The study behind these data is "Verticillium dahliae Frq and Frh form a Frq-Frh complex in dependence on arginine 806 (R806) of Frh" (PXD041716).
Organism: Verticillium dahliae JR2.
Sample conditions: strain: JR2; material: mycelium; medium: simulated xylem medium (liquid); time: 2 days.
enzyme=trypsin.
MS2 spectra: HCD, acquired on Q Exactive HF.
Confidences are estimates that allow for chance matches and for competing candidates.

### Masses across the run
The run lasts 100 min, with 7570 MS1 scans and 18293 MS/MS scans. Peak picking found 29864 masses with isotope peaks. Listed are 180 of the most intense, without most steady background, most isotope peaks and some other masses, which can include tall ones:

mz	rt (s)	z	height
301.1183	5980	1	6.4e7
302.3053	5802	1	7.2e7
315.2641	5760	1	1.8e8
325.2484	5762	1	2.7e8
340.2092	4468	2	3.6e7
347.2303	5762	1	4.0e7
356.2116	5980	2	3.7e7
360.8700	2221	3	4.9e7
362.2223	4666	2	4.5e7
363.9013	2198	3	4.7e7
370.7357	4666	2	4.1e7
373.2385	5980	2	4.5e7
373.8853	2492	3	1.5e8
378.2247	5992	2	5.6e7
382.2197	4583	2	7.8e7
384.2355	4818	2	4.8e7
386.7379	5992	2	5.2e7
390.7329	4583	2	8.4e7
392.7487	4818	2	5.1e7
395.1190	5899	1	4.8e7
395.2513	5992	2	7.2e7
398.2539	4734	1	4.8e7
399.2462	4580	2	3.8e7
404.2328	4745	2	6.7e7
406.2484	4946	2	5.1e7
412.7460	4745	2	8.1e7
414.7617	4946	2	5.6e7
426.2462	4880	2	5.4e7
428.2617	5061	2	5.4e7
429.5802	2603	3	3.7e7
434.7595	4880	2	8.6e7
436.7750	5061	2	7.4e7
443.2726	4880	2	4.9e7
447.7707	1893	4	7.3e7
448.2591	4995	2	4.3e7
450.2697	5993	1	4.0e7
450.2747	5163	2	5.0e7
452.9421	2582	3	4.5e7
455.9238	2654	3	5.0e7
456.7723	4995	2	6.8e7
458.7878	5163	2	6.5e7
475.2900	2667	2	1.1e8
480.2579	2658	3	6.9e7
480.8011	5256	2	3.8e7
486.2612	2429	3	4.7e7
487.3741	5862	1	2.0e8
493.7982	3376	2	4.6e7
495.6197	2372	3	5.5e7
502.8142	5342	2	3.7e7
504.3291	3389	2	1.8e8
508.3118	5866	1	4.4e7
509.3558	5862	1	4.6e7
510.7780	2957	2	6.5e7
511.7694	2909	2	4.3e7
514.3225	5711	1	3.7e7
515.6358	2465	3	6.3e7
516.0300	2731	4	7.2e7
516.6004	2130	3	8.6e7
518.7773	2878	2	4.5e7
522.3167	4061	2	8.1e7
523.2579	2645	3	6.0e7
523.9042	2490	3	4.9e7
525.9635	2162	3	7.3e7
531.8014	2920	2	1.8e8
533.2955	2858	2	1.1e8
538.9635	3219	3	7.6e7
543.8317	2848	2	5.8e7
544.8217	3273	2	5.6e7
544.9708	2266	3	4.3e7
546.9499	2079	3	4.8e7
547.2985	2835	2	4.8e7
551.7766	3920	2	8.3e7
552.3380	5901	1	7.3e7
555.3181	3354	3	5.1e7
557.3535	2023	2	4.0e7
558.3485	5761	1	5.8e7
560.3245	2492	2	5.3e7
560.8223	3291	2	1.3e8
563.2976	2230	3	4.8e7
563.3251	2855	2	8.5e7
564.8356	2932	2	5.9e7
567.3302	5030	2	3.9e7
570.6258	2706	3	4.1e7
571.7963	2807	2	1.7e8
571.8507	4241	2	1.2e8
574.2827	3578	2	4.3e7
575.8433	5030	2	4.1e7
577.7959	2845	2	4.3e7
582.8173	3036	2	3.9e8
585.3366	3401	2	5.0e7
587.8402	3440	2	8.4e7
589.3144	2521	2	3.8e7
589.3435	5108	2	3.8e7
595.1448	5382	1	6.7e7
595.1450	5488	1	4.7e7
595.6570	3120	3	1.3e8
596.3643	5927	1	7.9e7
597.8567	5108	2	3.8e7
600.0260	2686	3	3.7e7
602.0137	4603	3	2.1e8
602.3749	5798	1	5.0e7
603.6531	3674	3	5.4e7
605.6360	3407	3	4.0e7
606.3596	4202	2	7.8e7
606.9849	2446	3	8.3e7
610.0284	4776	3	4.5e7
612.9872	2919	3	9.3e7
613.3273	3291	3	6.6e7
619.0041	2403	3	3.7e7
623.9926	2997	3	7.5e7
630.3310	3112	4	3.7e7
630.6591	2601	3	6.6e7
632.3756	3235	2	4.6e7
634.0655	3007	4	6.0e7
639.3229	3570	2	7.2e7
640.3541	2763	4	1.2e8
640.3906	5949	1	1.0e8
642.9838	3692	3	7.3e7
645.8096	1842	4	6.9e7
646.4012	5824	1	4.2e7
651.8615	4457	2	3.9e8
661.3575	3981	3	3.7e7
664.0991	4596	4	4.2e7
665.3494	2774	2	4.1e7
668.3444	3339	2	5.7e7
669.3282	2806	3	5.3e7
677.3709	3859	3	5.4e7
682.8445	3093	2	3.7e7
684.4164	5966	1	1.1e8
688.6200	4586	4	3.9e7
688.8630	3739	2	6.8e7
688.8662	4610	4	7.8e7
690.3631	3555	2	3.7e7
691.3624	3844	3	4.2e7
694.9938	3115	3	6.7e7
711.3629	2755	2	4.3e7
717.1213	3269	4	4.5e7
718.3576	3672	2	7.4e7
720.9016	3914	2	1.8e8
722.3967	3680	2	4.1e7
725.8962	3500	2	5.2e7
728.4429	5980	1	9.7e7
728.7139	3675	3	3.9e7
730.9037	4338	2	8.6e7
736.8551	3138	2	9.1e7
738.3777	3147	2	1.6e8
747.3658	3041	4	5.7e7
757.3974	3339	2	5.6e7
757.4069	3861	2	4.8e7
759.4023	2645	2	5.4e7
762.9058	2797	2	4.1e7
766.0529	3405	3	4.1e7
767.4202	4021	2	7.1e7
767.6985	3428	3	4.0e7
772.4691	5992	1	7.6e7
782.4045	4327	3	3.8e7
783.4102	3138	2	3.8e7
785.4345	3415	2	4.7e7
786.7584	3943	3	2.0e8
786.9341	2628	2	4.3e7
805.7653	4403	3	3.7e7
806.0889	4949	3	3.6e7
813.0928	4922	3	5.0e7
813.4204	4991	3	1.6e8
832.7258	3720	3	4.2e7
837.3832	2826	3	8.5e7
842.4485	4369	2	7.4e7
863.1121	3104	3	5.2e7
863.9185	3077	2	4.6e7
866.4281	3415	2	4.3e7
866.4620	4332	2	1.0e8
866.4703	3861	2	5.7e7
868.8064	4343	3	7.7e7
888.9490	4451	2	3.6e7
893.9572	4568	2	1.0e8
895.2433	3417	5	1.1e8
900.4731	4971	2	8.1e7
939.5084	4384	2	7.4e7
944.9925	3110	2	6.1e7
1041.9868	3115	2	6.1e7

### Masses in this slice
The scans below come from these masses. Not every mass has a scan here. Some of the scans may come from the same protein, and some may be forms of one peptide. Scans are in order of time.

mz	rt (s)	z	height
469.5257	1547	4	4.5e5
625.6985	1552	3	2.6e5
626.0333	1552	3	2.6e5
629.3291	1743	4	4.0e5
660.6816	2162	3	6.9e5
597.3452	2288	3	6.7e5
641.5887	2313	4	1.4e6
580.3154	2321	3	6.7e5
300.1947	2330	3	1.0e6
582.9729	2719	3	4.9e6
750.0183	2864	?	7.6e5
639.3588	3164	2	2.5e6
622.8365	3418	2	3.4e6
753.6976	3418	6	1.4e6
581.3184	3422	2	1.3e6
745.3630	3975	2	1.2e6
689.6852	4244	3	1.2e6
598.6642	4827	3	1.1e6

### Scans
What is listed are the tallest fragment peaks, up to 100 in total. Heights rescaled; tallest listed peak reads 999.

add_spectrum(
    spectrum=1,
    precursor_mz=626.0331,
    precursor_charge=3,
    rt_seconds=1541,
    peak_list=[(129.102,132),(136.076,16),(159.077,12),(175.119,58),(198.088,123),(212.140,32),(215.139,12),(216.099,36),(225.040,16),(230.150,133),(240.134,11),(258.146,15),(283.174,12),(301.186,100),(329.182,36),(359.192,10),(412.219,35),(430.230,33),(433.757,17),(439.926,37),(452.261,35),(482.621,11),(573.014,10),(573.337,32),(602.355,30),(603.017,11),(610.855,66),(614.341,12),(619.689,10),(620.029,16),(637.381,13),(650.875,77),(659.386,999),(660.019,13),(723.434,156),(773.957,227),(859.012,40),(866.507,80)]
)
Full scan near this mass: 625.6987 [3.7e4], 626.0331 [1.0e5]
Ion assignments: 175.119 y1 +R; 573.337 y5; 866.507 y8 +PPV; 433.757 y8²⁺; 610.855 y11²⁺ +PTR; 659.386 y12²⁺ +P; 723.434 y13²⁺ +K; 773.957 y14²⁺ +T; 859.012 y16²⁺ +GL; 573.014 y16³⁺; 159.077 b2 +AS; 216.099 b3 +G; 329.182 b4 +L; 430.230 b5 +T; 650.875 y12-NH3²⁺; 198.088 b3-H2O; 412.219 b5-H2O; 301.186 a4; 619.689 p-H2O³⁺; 620.029 p-NH3³⁺; 212.140 internal TK-H2O; 215.139 internal LT; 230.150 internal TK; 240.134 internal SGL-H2O; 258.146 internal SGL; 359.192 internal SGLT; 452.261 internal PPTR
Possible sequences:
1) ASGLTKPPTRPPVPSTIR at M+1: 0.99
From: Viral A-type inclusion protein repeat domain-containing protein (BJF96_g9409, A0AA44W9C7)

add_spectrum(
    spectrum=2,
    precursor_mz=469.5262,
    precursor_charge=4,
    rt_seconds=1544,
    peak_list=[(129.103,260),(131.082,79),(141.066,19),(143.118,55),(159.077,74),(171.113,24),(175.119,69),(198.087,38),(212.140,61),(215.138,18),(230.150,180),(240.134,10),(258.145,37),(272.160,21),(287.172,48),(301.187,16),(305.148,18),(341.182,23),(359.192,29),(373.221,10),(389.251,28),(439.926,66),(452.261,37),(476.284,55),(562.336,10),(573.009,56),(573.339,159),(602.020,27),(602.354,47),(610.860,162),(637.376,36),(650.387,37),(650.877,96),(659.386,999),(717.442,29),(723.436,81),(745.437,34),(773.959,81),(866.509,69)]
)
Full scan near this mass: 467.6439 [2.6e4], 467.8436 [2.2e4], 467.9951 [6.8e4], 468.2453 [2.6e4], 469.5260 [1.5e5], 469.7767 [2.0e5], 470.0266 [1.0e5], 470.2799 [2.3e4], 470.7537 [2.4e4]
Ion assignments: 175.119 y1 +R; 389.251 y3 +TI; 476.284 y4 +S; 573.339 y5 +P; 287.172 y5²⁺; 866.509 y8 +PPV; 562.336 y10²⁺ +TR; 610.860 y11²⁺ +P; 659.386 y12²⁺ +P; 439.926 y12³⁺; 723.436 y13²⁺ +K; 773.959 y14²⁺ +T; 573.009 y16³⁺ +GL; 602.020 y17³⁺ +S; 159.077 b2 +AS; 650.387 y12-H2O²⁺; 650.877 y12-NH3²⁺; 141.066 b2-H2O; 198.087 b3-H2O; 131.082 a2; 143.118 internal GL-CO; 171.113 internal GL; 212.140 internal TK-H2O; 215.138 internal LT; 230.150 internal TK; 240.134 internal SGL-H2O; 258.145 internal SGL; 272.160 internal GLT; 359.192 internal SGLT; 452.261 internal PPTR; 602.354 y17³⁺ 13C
Possible sequences:
1) ASGLTKPPTRPPVPSTIR: 0.99
From: Viral A-type inclusion protein repeat domain-containing protein (BJF96_g9409, A0AA44W9C7)

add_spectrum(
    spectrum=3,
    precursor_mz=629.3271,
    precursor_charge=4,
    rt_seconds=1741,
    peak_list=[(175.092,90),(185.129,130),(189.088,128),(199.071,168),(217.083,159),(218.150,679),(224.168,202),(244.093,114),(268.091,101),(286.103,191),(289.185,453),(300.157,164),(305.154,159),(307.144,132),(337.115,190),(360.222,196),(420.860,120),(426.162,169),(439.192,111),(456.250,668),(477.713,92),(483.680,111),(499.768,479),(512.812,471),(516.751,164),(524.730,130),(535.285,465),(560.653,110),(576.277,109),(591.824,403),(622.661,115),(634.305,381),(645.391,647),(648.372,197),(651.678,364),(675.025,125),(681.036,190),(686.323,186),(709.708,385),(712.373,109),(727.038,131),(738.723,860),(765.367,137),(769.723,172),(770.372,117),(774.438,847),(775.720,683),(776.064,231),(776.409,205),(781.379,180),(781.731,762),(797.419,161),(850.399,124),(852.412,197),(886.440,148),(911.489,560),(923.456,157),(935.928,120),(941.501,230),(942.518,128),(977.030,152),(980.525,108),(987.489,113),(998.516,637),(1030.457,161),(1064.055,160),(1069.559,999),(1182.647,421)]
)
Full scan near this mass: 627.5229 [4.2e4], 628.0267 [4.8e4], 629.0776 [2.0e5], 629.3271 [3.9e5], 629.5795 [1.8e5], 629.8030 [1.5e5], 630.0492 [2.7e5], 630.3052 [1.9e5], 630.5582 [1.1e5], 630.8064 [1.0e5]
Ion assignments: 218.150 y2 +AK; 289.185 y3 +A; 360.222 y4 +A; 645.391 y7 +TAL; 774.438 y8 +E; 911.489 y9 +H; 456.250 y9²⁺; 998.516 y10 +S; 499.768 y10²⁺; 1069.559 y11 +A; 535.285 y11²⁺; 1182.647 y12 +I; 591.824 y12²⁺; 648.372 y13²⁺ +L; 560.653 y16³⁺ +KQQ; 941.501 y18²⁺ +SD; 977.030 y19²⁺ +A; 651.678 y19³⁺; 1064.055 y21²⁺ +SS; 709.708 y21³⁺; 738.723 y22³⁺ +S; 781.731 y23³⁺ +E; 300.157 b3 +GIE; 980.525 y10-H2O; 185.129 internal IA; 189.088 internal ES-CO; 199.071 internal ES-H2O; 217.083 internal ES; 439.192 internal HETA
Possible sequences:
1) GIESSSASDKQQLIASHETALAAAK at M+1: 0.99
From: Viral A-type inclusion protein repeat domain-containing protein (BJF96_g9409, A0AA44W9C7)

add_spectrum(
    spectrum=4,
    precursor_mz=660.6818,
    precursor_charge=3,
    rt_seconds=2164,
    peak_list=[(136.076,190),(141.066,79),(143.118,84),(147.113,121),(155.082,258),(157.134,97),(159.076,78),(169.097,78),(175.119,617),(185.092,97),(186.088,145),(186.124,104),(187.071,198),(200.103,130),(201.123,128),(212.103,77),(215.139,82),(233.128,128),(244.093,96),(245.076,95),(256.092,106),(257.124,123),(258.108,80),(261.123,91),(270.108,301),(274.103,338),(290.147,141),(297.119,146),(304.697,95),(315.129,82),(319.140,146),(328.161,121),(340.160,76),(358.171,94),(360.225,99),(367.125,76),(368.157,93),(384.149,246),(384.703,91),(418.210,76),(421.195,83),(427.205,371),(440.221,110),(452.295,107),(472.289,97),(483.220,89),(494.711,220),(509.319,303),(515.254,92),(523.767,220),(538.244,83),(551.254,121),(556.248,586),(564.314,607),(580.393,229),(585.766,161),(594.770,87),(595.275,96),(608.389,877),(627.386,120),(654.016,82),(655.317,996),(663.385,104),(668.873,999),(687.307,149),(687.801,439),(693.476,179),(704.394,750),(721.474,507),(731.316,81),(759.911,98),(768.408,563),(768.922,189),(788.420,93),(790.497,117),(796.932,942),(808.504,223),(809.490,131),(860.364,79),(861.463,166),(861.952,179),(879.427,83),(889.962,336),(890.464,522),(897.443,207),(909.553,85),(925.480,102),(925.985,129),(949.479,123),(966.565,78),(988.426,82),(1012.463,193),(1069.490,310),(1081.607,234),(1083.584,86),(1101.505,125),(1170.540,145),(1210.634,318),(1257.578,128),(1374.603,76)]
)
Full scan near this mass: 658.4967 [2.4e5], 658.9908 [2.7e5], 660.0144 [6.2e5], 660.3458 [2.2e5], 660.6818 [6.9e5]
Ion assignments: 175.119 y1 +R; 290.147 y2 +D; 427.205 y3 +H; 556.248 y4 +E; 655.317 y5 +V; 328.161 y5²⁺; 768.408 y6 +I; 384.703 y6²⁺; 897.443 y7 +E; 1012.463 y8 +D; 1069.490 y9 +G; 1170.540 y10 +T; 585.766 y10²⁺; 1257.578 y11 +S; 452.295 b4; 509.319 b5 +G; 608.389 b6 +V; 304.697 b6²⁺; 721.474 b7 +L; 808.504 b8 +S; 909.553 b9 +T; 966.565 b10 +G; 1081.607 b11 +D; 1210.634 b12 +E; 538.244 y4-H2O; 879.427 y7-H2O; 440.221 y7-H2O²⁺; 790.497 b8-H2O; 580.393 a6; 693.476 a7; 654.016 p-H2O³⁺; 256.092 internal TGD-H2O; 274.103 internal TGD
Possible sequences:
1) RPVVGVLSTGDEIVEHDR at M+2: 0.99
From: MoaB/Mog domain-containing protein (BJF96_g2469, A0A2J8F088)

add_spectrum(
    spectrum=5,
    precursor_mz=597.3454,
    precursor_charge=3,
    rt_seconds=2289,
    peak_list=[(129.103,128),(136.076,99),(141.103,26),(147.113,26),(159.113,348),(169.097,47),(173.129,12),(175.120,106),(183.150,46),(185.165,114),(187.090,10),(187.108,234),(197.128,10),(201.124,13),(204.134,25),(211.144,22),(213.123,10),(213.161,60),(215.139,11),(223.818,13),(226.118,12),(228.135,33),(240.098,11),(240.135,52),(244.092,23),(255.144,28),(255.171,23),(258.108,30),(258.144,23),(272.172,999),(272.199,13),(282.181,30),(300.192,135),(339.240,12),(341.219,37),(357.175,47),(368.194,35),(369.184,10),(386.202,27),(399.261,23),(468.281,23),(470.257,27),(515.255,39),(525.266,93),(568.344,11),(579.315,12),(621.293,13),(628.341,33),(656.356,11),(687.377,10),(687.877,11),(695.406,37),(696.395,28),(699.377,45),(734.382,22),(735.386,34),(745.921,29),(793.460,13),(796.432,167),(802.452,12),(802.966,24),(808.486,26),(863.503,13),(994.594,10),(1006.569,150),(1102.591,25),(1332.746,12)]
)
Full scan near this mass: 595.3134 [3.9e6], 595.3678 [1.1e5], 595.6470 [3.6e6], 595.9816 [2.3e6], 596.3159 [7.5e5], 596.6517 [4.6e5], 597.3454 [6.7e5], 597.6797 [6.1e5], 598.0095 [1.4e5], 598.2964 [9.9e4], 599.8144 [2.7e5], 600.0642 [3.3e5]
Ion assignments: 175.120 y1 +R; 272.172 y2 +P; 515.255 y4 +QD; 628.341 y5 +I; 699.377 y6 +A; 796.432 y7 +P; 1006.569 y9 +PI; 745.921 y13²⁺; 187.108 b2 +SV; 300.192 b3 +L; 399.261 b4 +V; 656.356 b6 +QE; 994.594 b9 +KPI; 255.144 y2-NH3; 369.184 y3-H2O; 687.377 y12-H2O²⁺; 687.877 y12-NH3²⁺; 793.460 y14-H2O²⁺; 169.097 b2-H2O; 282.181 b3-H2O; 863.503 b8-H2O; 159.113 a2; 272.199 a3; 183.150 internal PI-CO; 185.165 internal VL-CO; 211.144 internal PI; 213.161 internal VL; 228.135 internal VQ; 240.098 internal QE-H2O; 240.135 internal EK-H2O; 244.092 internal QD; 258.108 internal QE; 258.144 internal EK; 339.240 internal KPI; 341.219 internal LVQ; 357.175 internal VQE; 368.194 internal QEK-H2O; 386.202 internal QEK; 468.281 internal EKPI; 525.266 internal PAIQD
Possible sequences:
1) SVLVQEKPIPAIQDPR: 0.99
From: S-(Hydroxymethyl)glutathione dehydrogenase (BJF96_g5738, A0A2J8F637)

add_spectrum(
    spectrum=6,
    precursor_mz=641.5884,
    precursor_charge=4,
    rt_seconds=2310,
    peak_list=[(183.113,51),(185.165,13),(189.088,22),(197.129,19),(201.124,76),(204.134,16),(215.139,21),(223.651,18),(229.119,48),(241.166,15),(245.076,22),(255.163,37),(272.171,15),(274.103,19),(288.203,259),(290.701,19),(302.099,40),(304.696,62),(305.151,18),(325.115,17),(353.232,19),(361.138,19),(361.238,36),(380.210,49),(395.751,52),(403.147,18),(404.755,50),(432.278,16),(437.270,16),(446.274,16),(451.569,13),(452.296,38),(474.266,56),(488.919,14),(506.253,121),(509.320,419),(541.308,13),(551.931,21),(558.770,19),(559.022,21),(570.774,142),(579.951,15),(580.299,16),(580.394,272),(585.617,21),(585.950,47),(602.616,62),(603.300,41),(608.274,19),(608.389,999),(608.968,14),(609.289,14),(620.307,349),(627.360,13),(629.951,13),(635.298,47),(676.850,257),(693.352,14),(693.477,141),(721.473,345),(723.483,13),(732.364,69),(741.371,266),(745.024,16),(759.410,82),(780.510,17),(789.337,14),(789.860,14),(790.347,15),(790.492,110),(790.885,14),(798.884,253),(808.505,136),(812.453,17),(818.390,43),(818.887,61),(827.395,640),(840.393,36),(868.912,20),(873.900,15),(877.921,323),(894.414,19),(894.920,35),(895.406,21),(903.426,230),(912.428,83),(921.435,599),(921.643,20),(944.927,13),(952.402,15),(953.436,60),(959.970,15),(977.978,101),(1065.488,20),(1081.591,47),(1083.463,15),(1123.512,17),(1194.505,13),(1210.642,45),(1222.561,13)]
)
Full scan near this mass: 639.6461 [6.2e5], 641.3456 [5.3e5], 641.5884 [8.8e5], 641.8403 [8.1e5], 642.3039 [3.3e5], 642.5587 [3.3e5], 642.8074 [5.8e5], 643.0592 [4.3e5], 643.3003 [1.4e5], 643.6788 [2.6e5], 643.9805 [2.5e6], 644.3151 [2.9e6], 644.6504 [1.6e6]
Ion assignments: 288.203 y2 +LR; 474.266 y4 +GE; 759.410 y6 +RE; 380.210 y6²⁺; 506.253 y8²⁺ +HD; 570.774 y9²⁺ +E; 620.307 y10²⁺ +V; 676.850 y11²⁺ +I; 451.569 y11³⁺; 741.371 y12²⁺ +E; 798.884 y13²⁺ +D; 827.395 y14²⁺ +G; 551.931 y14³⁺; 877.921 y15²⁺ +T; 585.617 y15³⁺; 921.435 y16²⁺ +S; 977.978 y17²⁺ +L; 353.232 b3 +RPV; 452.296 b4 +V; 509.320 b5 +G; 255.163 b5²⁺; 608.389 b6 +V; 304.696 b6²⁺; 721.473 b7 +L; 361.238 b7²⁺; 808.505 b8 +S; 404.755 b8²⁺; 1081.591 b11 +TGD; 541.308 b11²⁺; 1210.642 b12 +E; 1123.512 y9-NH3; 732.364 y12-H2O²⁺; 818.390 y14-H2O²⁺; 818.887 y14-NH3²⁺; 868.912 y15-H2O²⁺; 912.428 y16-H2O²⁺; 790.492 b8-H2O; 395.751 b8-H2O²⁺; 446.274 b9-H2O²⁺; 580.394 a6; 693.477 a7; 780.510 a8; 183.113 internal LS-H2O; 189.088 internal ST; 197.129 internal PV; 201.124 internal LS; 229.119 internal VE; 245.076 internal DE; 274.103 internal TGD; 302.099 internal GDE; 361.138 internal STGD; 403.147 internal TGDE; 585.950 y15³⁺ 13C
Possible sequences:
1) RPVVGVLSTGDEIVEHDREGELR at M+1: 0.99
From: MoaB/Mog domain-containing protein (BJF96_g2469, A0A2J8F088)

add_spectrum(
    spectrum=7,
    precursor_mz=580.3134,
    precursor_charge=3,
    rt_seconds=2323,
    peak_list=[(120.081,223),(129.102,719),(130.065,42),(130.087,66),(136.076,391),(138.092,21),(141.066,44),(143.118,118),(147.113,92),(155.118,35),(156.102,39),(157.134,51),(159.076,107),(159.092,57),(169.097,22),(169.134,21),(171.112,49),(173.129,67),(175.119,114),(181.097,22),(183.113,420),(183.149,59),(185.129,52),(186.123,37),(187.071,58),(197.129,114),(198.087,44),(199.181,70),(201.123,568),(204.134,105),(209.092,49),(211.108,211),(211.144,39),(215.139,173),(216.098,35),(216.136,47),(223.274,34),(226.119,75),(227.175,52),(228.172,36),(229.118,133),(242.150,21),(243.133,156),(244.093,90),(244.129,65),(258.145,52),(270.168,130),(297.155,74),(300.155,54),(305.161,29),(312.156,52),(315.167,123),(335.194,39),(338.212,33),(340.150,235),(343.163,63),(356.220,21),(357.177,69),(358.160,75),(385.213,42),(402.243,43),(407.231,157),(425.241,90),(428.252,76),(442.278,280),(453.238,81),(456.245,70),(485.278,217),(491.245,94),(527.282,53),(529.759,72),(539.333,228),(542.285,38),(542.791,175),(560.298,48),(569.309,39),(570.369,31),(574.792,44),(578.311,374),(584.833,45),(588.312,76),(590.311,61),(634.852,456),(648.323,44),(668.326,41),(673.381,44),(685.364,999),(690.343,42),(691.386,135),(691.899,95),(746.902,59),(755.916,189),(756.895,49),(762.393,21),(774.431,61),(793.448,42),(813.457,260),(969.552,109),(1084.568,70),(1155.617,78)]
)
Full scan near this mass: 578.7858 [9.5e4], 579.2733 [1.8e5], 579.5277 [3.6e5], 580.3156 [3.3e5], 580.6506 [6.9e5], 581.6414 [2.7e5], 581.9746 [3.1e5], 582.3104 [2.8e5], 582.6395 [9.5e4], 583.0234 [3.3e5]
Ion assignments: 175.119 y1 +R; 402.243 y3 +NI; 588.312 y5 +GE; 685.364 y6 +P; 813.457 y7 +K; 407.231 y7²⁺; 969.552 y9 +GV; 485.278 y9²⁺; 1084.568 y10 +D; 542.791 y10²⁺; 1155.617 y11 +A; 578.311 y11²⁺; 634.852 y12²⁺ +L; 691.386 y13²⁺ +I; 755.916 y14²⁺ +E; 229.118 b2 +EV; 358.160 b3 +E; 569.309 y11-H2O²⁺; 746.902 y14-H2O²⁺; 211.108 b2-H2O; 340.150 b3-H2O; 453.238 b4-H2O; 201.123 a2; 157.134 internal LA-CO; 159.076 internal AD-CO; 185.129 internal LA; 187.071 internal AD; 199.181 internal IL-CO; 215.139 internal EI-CO; 216.098 internal EN-CO; 227.175 internal IL; 228.172 internal VK; 243.133 internal EI; 244.093 internal EN; 300.155 internal LAD; 343.163 internal ADGV; 356.220 internal EIL; 357.177 internal ENI
Possible sequences:
1) EVEILADGVKPGENIR: 0.99
From: MoaB/Mog domain-containing protein (BJF96_g2469, A0A2J8F088)

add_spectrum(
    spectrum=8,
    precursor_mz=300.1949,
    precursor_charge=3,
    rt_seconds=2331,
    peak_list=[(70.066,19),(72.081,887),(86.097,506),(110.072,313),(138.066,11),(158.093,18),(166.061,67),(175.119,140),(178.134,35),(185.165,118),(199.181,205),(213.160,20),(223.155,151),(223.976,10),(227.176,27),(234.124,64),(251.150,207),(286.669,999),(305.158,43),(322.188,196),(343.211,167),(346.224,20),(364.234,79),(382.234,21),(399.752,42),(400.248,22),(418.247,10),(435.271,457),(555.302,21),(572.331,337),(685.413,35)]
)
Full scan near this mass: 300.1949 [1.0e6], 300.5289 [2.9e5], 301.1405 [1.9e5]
Ion assignments: 175.119 y1 +R; 322.188 y2 +F; 435.271 y3 +I; 572.331 y4 +H; 286.669 y4²⁺; 685.413 y5 +L; 343.211 y5²⁺; 399.752 y6²⁺ +L; 213.160 b2 +VL; 158.093 y1-NH3; 305.158 y2-NH3; 418.247 y3-NH3; 555.302 y4-NH3; 185.165 a2; 199.181 internal LL-CO; 223.155 internal LH-CO; 227.176 internal LL; 251.150 internal LH; 364.234 internal LLH; 72.081 imm. V; 86.097 imm. L/I; 110.072 imm. H
Possible sequences:
1) VLLHIFR at M+1: 0.99
From: Aspartate--tRNA ligase, cytoplasmic (BJF96_g3800, A0A2J8C7E0)

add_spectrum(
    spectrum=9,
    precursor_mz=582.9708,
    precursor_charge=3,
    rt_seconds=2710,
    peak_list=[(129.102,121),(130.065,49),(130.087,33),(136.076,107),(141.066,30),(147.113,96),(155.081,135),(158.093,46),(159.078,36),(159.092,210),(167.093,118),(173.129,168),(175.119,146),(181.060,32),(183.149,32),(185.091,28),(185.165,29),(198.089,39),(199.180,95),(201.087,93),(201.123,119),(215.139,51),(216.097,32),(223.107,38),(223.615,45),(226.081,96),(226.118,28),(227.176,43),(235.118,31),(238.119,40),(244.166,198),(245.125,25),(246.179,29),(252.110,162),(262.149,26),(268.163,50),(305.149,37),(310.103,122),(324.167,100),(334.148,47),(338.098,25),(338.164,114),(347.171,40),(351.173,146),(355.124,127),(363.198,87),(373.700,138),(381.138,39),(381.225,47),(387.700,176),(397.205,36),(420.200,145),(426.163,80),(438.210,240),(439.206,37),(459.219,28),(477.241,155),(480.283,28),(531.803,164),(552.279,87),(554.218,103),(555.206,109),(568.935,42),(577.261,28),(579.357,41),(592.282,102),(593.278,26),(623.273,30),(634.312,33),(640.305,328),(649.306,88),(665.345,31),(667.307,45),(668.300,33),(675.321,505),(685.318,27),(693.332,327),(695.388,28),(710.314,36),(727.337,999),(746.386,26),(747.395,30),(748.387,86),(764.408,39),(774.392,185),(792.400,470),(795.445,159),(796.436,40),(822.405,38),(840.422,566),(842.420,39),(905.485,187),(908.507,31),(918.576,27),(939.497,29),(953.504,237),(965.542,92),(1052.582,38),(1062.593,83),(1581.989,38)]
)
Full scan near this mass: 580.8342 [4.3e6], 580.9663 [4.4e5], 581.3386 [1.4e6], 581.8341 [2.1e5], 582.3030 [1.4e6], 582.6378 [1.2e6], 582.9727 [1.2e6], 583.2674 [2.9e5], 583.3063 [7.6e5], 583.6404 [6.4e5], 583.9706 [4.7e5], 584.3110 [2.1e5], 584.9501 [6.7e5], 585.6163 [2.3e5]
Ion assignments: 147.113 y1 +K; 244.166 y2 +P; 381.225 y3 +H; 579.357 y5 +VV; 795.445 y7 +TD; 908.507 y8 +L; 965.542 y9 +G; 1062.593 y10 +P; 531.803 y10²⁺; 685.318 b6; 129.102 y1-H2O; 130.087 y1-NH3; 226.081 b2-NH3; 355.124 b3-NH3; 426.163 b4-NH3; 554.218 b5-H2O; 555.206 b5-NH3; 667.307 b6-H2O; 792.400 b15-NH3²⁺; 158.093 a1
Possible sequences:
1) (cam)-QGEAELPGLTDVVHPK: 0.20
2) QGE(cam)AELPGLTDVVHPK: 0.05
From: 40S ribosomal protein S6 (BJF96_g298, A0A366NXJ3), if the peptide is right

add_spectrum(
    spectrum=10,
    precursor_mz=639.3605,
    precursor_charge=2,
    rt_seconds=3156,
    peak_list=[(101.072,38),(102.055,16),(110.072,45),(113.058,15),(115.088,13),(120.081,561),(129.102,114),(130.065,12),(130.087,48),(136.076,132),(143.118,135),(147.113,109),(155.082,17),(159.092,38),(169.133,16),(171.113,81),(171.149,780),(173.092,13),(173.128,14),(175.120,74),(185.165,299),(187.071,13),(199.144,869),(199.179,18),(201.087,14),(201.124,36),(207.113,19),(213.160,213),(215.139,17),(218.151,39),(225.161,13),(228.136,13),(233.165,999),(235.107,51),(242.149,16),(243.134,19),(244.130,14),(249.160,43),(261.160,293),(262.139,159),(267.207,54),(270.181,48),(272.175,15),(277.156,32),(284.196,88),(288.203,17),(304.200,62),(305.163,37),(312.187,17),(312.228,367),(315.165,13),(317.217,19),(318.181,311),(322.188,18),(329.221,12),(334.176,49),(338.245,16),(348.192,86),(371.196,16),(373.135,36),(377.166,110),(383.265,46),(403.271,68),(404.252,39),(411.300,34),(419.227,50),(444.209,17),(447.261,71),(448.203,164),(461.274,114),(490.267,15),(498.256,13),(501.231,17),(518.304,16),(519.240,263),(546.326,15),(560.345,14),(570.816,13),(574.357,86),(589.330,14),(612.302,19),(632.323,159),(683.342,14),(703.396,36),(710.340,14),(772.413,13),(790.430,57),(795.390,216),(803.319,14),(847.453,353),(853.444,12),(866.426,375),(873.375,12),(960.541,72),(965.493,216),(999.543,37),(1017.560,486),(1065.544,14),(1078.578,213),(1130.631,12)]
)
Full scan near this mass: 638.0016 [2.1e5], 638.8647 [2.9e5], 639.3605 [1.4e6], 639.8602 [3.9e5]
Ion assignments: 147.113 y1 +K; 218.151 y2 +A; 317.217 y3 +V; 404.252 y4 +S; 461.274 y5 +G; 574.357 y6 +L; 703.396 y7 +E; 790.430 y8 +S; 847.453 y9 +G; 960.541 y10 +I; 1017.560 y11 +G; 1130.631 y12 +I; 261.160 b2 +FI; 318.181 b3 +G; 129.102 y1-H2O; 130.087 y1-NH3; 201.124 y2-NH3; 772.413 y8-H2O; 999.543 y11-H2O; 233.165 a2; 228.136 internal GIG; 244.130 internal GSV; 284.196 internal IGI; 315.165 internal GIGS; 102.055 imm. E; 120.081 imm. F
Possible sequences:
1) FIGIGSELGSVAK: 0.99
From: Aflatoxin biosynthesis ketoreductase nor-1 (BJF96_g191, A0A2J8D3Z2)
Probably co-isolated: VVLVAYIAADDK, 2+, precursor 638.86. Ions: 199.144 b2; 262.139 y2; 312.228 b3; 377.166 y3; 411.300 b4; 448.203 y4; 519.240 y5; 632.323 y6; 795.390 y7; 866.426 y8; 965.493 y9; 1078.578 y10

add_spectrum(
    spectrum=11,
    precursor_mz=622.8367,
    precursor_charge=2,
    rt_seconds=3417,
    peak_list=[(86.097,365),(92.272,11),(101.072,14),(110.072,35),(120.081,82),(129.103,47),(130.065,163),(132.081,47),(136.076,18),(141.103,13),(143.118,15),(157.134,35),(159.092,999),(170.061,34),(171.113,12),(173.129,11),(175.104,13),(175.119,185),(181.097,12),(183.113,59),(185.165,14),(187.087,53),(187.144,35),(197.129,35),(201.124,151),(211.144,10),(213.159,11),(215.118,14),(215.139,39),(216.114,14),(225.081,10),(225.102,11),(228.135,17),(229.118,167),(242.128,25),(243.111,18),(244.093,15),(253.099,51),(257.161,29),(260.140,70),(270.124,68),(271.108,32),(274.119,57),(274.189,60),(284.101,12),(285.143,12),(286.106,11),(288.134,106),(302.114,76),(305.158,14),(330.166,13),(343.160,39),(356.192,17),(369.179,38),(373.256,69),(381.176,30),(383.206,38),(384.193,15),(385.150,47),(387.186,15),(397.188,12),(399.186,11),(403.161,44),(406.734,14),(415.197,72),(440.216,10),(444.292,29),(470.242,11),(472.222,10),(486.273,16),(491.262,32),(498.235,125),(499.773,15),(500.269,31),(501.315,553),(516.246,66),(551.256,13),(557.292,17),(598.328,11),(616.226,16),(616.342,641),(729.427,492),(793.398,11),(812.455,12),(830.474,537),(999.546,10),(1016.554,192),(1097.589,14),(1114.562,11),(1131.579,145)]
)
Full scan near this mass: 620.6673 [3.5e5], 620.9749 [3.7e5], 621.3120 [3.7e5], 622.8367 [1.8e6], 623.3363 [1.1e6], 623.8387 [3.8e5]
Ion assignments: 175.119 y1 +R; 274.189 y2 +V; 373.256 y3 +V; 444.292 y4 +A; 501.315 y5 +G; 616.342 y6 +D; 729.427 y7 +I; 830.474 y8 +T; 1016.554 y9 +W; 1131.579 y10 +D; 229.118 b2 +ID; 415.197 b3 +W; 516.246 b4 +T; 257.161 y2-NH3; 598.328 y6-H2O; 406.734 y8-H2O²⁺; 499.773 y9-H2O²⁺; 500.269 y9-NH3²⁺; 1114.562 y10-NH3; 557.292 y10-H2O²⁺; 397.188 b3-H2O; 498.235 b4-H2O; 201.124 a2; 143.118 internal AV-CO; 171.113 internal AV; 187.144 internal TI-CO; 197.129 internal TI-H2O; 215.139 internal TI; 228.135 internal GAV; 244.093 internal DGA; 260.140 internal WT-CO; 270.124 internal WT-H2O; 274.119 internal DW-CO; 288.134 internal WT; 302.114 internal DW; 330.166 internal TID; 343.160 internal DGAV; 385.150 internal DWT-H2O; 387.186 internal TIDG; 403.161 internal DWT; 86.097 imm. L/I; 159.092 imm. W
Possible sequences:
1) IDWTIDGAVVR: 0.99
From: Crh-like protein (BJF96_g2977, A0A2J8CNU3)

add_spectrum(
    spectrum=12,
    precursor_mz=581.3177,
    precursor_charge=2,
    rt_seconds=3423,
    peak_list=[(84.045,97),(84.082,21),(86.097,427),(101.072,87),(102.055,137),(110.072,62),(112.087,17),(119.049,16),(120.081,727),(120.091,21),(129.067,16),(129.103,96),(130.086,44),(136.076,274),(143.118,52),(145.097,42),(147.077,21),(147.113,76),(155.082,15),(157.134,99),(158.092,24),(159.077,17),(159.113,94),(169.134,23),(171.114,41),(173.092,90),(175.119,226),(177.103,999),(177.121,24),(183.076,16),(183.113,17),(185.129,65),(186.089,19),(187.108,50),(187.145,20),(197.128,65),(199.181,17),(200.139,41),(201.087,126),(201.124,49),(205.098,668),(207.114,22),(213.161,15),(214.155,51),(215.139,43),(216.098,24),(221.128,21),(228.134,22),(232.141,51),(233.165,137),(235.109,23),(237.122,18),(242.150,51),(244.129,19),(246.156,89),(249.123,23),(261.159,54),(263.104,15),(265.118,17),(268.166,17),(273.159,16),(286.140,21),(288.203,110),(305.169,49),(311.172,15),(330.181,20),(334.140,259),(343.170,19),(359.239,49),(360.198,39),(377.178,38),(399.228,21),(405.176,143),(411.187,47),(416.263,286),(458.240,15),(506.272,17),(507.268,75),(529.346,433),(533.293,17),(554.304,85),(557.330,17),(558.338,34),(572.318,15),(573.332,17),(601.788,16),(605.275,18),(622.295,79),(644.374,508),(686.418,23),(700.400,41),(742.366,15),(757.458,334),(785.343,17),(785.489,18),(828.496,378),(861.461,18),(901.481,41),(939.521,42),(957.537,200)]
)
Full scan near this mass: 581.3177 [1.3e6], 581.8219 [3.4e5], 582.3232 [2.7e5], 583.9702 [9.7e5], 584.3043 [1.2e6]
Ion assignments: 175.119 y1 +R; 246.156 y2 +A; 359.239 y3 +I; 416.263 y4 +G; 529.346 y5 +L; 644.374 y6 +D; 757.458 y7 +I; 828.496 y8 +A; 957.537 y9 +E; 205.098 b2 +GF; 334.140 b3 +E; 405.176 b4 +A; 158.092 y1-NH3; 939.521 y9-H2O; 177.103 a2; 572.318 p-H2O²⁺; 143.118 internal LG-CO; 157.134 internal AI-CO; 171.114 internal LG; 173.092 internal EA-CO; 183.076 internal EA-H2O; 185.129 internal AI; 201.087 internal EA; 242.150 internal GIA; 286.140 internal DLG; 399.228 internal IDLG; 84.045 imm. E-H2O; 86.097 imm. L/I; 102.055 imm. E; 112.087 imm. R-NH3; 120.081 imm. F
Possible sequences:
1) GFEAIDLGIAR: 0.99
From: MoaB/Mog domain-containing protein (BJF96_g2469, A0A2J8F088)

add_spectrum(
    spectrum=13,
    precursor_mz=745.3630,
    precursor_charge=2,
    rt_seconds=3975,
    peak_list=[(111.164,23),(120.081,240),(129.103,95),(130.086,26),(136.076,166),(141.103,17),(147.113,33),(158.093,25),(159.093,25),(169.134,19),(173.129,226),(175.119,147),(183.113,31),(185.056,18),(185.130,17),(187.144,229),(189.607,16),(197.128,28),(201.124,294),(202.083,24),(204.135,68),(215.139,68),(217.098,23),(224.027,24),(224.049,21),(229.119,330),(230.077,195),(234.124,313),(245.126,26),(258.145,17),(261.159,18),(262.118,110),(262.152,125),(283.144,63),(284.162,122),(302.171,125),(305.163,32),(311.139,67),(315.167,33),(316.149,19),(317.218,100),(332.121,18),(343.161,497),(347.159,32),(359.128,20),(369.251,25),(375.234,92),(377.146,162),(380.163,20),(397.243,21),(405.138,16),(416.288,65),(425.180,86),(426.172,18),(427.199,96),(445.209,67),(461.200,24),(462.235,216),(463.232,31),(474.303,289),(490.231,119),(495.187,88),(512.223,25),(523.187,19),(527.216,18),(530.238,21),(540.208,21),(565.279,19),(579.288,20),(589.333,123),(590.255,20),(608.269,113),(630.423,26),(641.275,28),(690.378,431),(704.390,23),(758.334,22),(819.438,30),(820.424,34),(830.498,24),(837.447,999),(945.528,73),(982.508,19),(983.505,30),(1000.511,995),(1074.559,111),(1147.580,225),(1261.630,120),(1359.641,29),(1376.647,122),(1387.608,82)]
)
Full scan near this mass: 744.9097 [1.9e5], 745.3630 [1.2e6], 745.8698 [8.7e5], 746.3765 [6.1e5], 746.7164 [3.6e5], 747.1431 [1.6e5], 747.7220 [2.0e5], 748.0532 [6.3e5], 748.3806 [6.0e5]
Ion assignments: 175.119 y1 +R; 262.152 y2 +S; 375.234 y3 +I; 474.303 y4 +V; 589.333 y5 +D; 690.378 y6 +T; 837.447 y7 +F; 1000.511 y8 +Y; 1147.580 y9 +F; 1261.630 y10 +N; 1376.647 y11 +D; 229.119 b2 +ID; 343.161 b3 +N; 490.231 b4 +F; 158.093 y1-NH3; 245.126 y2-NH3; 819.438 y7-H2O; 820.424 y7-NH3; 982.508 y8-H2O; 201.124 a2; 315.167 a3; 462.235 a4; 202.083 internal DN-CO; 230.077 internal DN; 234.124 internal NF-CO; 262.118 internal NF; 283.144 internal FY-CO; 311.139 internal FY; 316.149 internal TDV; 377.146 internal DNF; 425.180 internal NFY; 527.216 internal YFTD; 540.208 internal DNFY; 120.081 imm. F; 136.076 imm. Y
Possible sequences:
1) IDNFYFTDVISR: 0.90
From: NADH-ubiquinone oxidoreductase 78 kDa subunit, mitochondrial (BJF96_g251, A0AA44WU92)

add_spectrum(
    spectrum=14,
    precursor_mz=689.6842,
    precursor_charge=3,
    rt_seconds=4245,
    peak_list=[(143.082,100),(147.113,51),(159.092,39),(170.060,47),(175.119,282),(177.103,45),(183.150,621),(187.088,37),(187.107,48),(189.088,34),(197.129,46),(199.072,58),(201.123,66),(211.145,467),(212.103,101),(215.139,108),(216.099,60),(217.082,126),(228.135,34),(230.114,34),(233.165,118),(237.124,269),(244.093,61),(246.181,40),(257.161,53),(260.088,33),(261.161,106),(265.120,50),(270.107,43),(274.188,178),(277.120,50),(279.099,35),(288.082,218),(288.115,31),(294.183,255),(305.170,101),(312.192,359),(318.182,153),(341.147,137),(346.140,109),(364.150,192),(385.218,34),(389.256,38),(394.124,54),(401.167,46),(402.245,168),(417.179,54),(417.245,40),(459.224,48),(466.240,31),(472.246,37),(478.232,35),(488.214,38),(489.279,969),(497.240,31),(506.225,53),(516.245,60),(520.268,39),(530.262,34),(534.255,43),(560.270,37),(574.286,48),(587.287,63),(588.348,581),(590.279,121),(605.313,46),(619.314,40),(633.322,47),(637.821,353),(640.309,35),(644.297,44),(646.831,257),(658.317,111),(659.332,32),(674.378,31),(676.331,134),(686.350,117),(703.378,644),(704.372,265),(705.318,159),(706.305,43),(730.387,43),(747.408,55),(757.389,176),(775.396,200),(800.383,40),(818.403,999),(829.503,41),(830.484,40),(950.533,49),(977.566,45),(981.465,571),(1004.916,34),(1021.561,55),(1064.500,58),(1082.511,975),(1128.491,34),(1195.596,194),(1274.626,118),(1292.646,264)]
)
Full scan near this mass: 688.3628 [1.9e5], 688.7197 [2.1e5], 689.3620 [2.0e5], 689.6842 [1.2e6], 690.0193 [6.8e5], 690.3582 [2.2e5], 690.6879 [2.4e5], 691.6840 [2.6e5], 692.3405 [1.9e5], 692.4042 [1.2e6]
Ion assignments: 175.119 y1 +R; 274.188 y2 +V; 402.245 y3 +Q; 489.279 y4 +S; 588.348 y5 +V; 703.378 y6 +D; 818.403 y7 +D; 981.465 y8 +Y; 1082.511 y9 +T; 1195.596 y10 +L; 1292.646 y11 +P; 646.831 y11²⁺; 143.082 b2 +AA; 230.114 b3 +S; 506.225 b5 +EF; 619.314 b6 +L; 676.331 b7 +G; 775.396 b8 +V; 257.161 y2-NH3; 385.218 y3-NH3; 472.246 y4-NH3; 686.350 y6-NH3; 800.383 y7-H2O; 1064.500 y9-H2O; 1274.626 y11-H2O; 637.821 y11-H2O²⁺; 212.103 b3-H2O; 341.147 b4-H2O; 488.214 b5-H2O; 658.317 b7-H2O; 757.389 b8-H2O; 478.232 a5; 747.408 a8; 183.150 internal PL-CO; 187.107 internal VS; 189.088 internal SE-CO; 197.129 internal VP; 199.072 internal SE-H2O; 211.145 internal PL; 215.139 internal LT; 216.099 internal SQ; 217.082 internal SE; 228.135 internal QV; 233.165 internal FL-CO; 237.124 internal TY-CO; 261.161 internal FL; 265.120 internal TY; 277.120 internal EF; 279.099 internal YD; 294.183 internal PLT-H2O; 312.192 internal PLT; 318.182 internal FLG; 346.140 internal SEF-H2O; 364.150 internal SEF; 394.124 internal YDD; 590.279 internal PLTYD
Possible sequences:
1) AASEFLGVPLTYDDVSQVR: 0.99
From: NADH-ubiquinone oxidoreductase 78 kDa subunit, mitochondrial (BJF96_g251, A0AA44WU92)

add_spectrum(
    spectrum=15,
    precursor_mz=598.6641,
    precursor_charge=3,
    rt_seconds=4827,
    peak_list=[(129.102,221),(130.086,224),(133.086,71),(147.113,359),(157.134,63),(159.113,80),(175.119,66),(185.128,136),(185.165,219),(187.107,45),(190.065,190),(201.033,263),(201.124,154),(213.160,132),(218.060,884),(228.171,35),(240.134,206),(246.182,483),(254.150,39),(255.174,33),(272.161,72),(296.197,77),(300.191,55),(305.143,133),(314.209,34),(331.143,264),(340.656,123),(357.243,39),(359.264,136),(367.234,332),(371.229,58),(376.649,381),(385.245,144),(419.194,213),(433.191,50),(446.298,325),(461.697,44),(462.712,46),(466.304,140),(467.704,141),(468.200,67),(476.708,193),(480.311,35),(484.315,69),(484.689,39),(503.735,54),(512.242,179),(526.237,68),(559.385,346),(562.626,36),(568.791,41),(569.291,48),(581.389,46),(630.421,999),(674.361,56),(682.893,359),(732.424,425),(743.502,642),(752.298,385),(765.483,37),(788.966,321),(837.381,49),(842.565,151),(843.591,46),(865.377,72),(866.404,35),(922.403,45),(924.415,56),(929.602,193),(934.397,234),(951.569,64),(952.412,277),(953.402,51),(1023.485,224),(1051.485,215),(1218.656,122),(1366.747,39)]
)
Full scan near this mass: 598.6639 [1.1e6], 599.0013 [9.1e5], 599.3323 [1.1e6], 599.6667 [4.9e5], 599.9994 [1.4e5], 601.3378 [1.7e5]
Ion assignments: 147.113 y1 +K; 246.182 y2 +V; 359.264 y3 +I; 446.298 y4 +S; 559.385 y5 +L; 630.421 y6 +A; 743.502 y7 +L; 842.565 y8 +V; 929.602 y9 +S; 682.893 y13²⁺; 732.424 y14²⁺ +V; 788.966 y15²⁺ +I; 218.060 b2 +GC(cam); 331.143 b3 +I; 752.298 b7; 865.377 b8 +L; 952.412 b9 +S; 1051.485 b10 +V; 129.102 y1-H2O; 130.086 y1-NH3; 228.171 y2-H2O; 934.397 b9-H2O; 190.065 a2; 924.415 a9; 1023.485 a10; 157.134 internal LA-CO; 159.113 internal SV-CO; 185.128 internal LA; 185.165 internal IV-CO; 187.107 internal SV; 201.124 internal LS; 213.160 internal IV; 254.150 internal ALS-H2O; 272.161 internal ALS; 296.197 internal LSI-H2O; 300.191 internal LSV; 314.209 internal LSI; 371.229 internal SVLA; 385.245 internal LALS
Possible sequences:
1) GC(cam)IVGQDLSVLALSIVK, carrying a sodium ion in place of a proton (+21.982 Da) at an undetermined site: 0.90
From: 40S ribosomal protein S6 (BJF96_g298, A0A366NXJ3)

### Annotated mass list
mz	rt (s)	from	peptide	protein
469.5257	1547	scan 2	ASGLTKPPTRPPVPSTIR	Viral A-type inclusion protein repeat domain-containing protein (A0AA44W9C7)
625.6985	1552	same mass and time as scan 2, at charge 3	ASGLTKPPTRPPVPSTIR	Viral A-type inclusion protein repeat domain-containing protein (A0AA44W9C7)
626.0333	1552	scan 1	ASGLTKPPTRPPVPSTIR at M+1	Viral A-type inclusion protein repeat domain-containing protein (A0AA44W9C7)
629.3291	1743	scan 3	GIESSSASDKQQLIASHETALAAAK at M+1	Viral A-type inclusion protein repeat domain-containing protein (A0AA44W9C7)
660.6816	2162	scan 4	RPVVGVLSTGDEIVEHDR at M+2	MoaB/Mog domain-containing protein (A0A2J8F088)
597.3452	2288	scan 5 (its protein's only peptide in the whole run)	SVLVQEKPIPAIQDPR	S-(Hydroxymethyl)glutathione dehydrogenase (A0A2J8F637) (rests on one peptide)
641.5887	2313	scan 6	RPVVGVLSTGDEIVEHDREGELR at M+1	MoaB/Mog domain-containing protein (A0A2J8F088)
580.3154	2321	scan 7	EVEILADGVKPGENIR	MoaB/Mog domain-containing protein (A0A2J8F088)
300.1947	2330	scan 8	VLLHIFR at M+1	Aspartate--tRNA ligase, cytoplasmic (A0A2J8C7E0)
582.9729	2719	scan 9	(cam)-QGEAELPGLTDVVHPK (only a guess)	40S ribosomal protein S6 (A0A366NXJ3), if the peptide is right
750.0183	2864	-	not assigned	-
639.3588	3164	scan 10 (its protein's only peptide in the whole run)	FIGIGSELGSVAK	Aflatoxin biosynthesis ketoreductase nor-1 (A0A2J8D3Z2) (rests on one peptide)
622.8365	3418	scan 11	IDWTIDGAVVR	Crh-like protein (A0A2J8CNU3)
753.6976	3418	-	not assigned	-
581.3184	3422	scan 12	GFEAIDLGIAR	MoaB/Mog domain-containing protein (A0A2J8F088)
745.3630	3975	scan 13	IDNFYFTDVISR	NADH-ubiquinone oxidoreductase 78 kDa subunit, mitochondrial (A0AA44WU92)
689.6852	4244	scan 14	AASEFLGVPLTYDDVSQVR	NADH-ubiquinone oxidoreductase 78 kDa subunit, mitochondrial (A0AA44WU92)
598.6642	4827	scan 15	GC(cam)IVGQDLSVLALSIVK, carrying a sodium ion in place of a proton (+21.982 Da) at an undetermined site	40S ribosomal protein S6 (A0A366NXJ3)

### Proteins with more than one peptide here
- Scans 1, 2 and 3: 2 peptides of Viral A-type inclusion protein repeat domain-containing protein (BJF96_g9409, A0AA44W9C7). These scans cover residues 80-97 and 730-754 of its 1126 residues.
- Scans 4, 6, 7 and 12: 4 peptides of MoaB/Mog domain-containing protein (BJF96_g2469, A0A2J8F088). These scans cover residues 378-393, 435-457 and 477-487 of its 681 residues.
- Scans 13 and 14: 2 peptides of NADH-ubiquinone oxidoreductase 78 kDa subunit, mitochondrial (BJF96_g251, A0AA44WU92). These scans cover residues 627-645 and 692-703 of its 742 residues.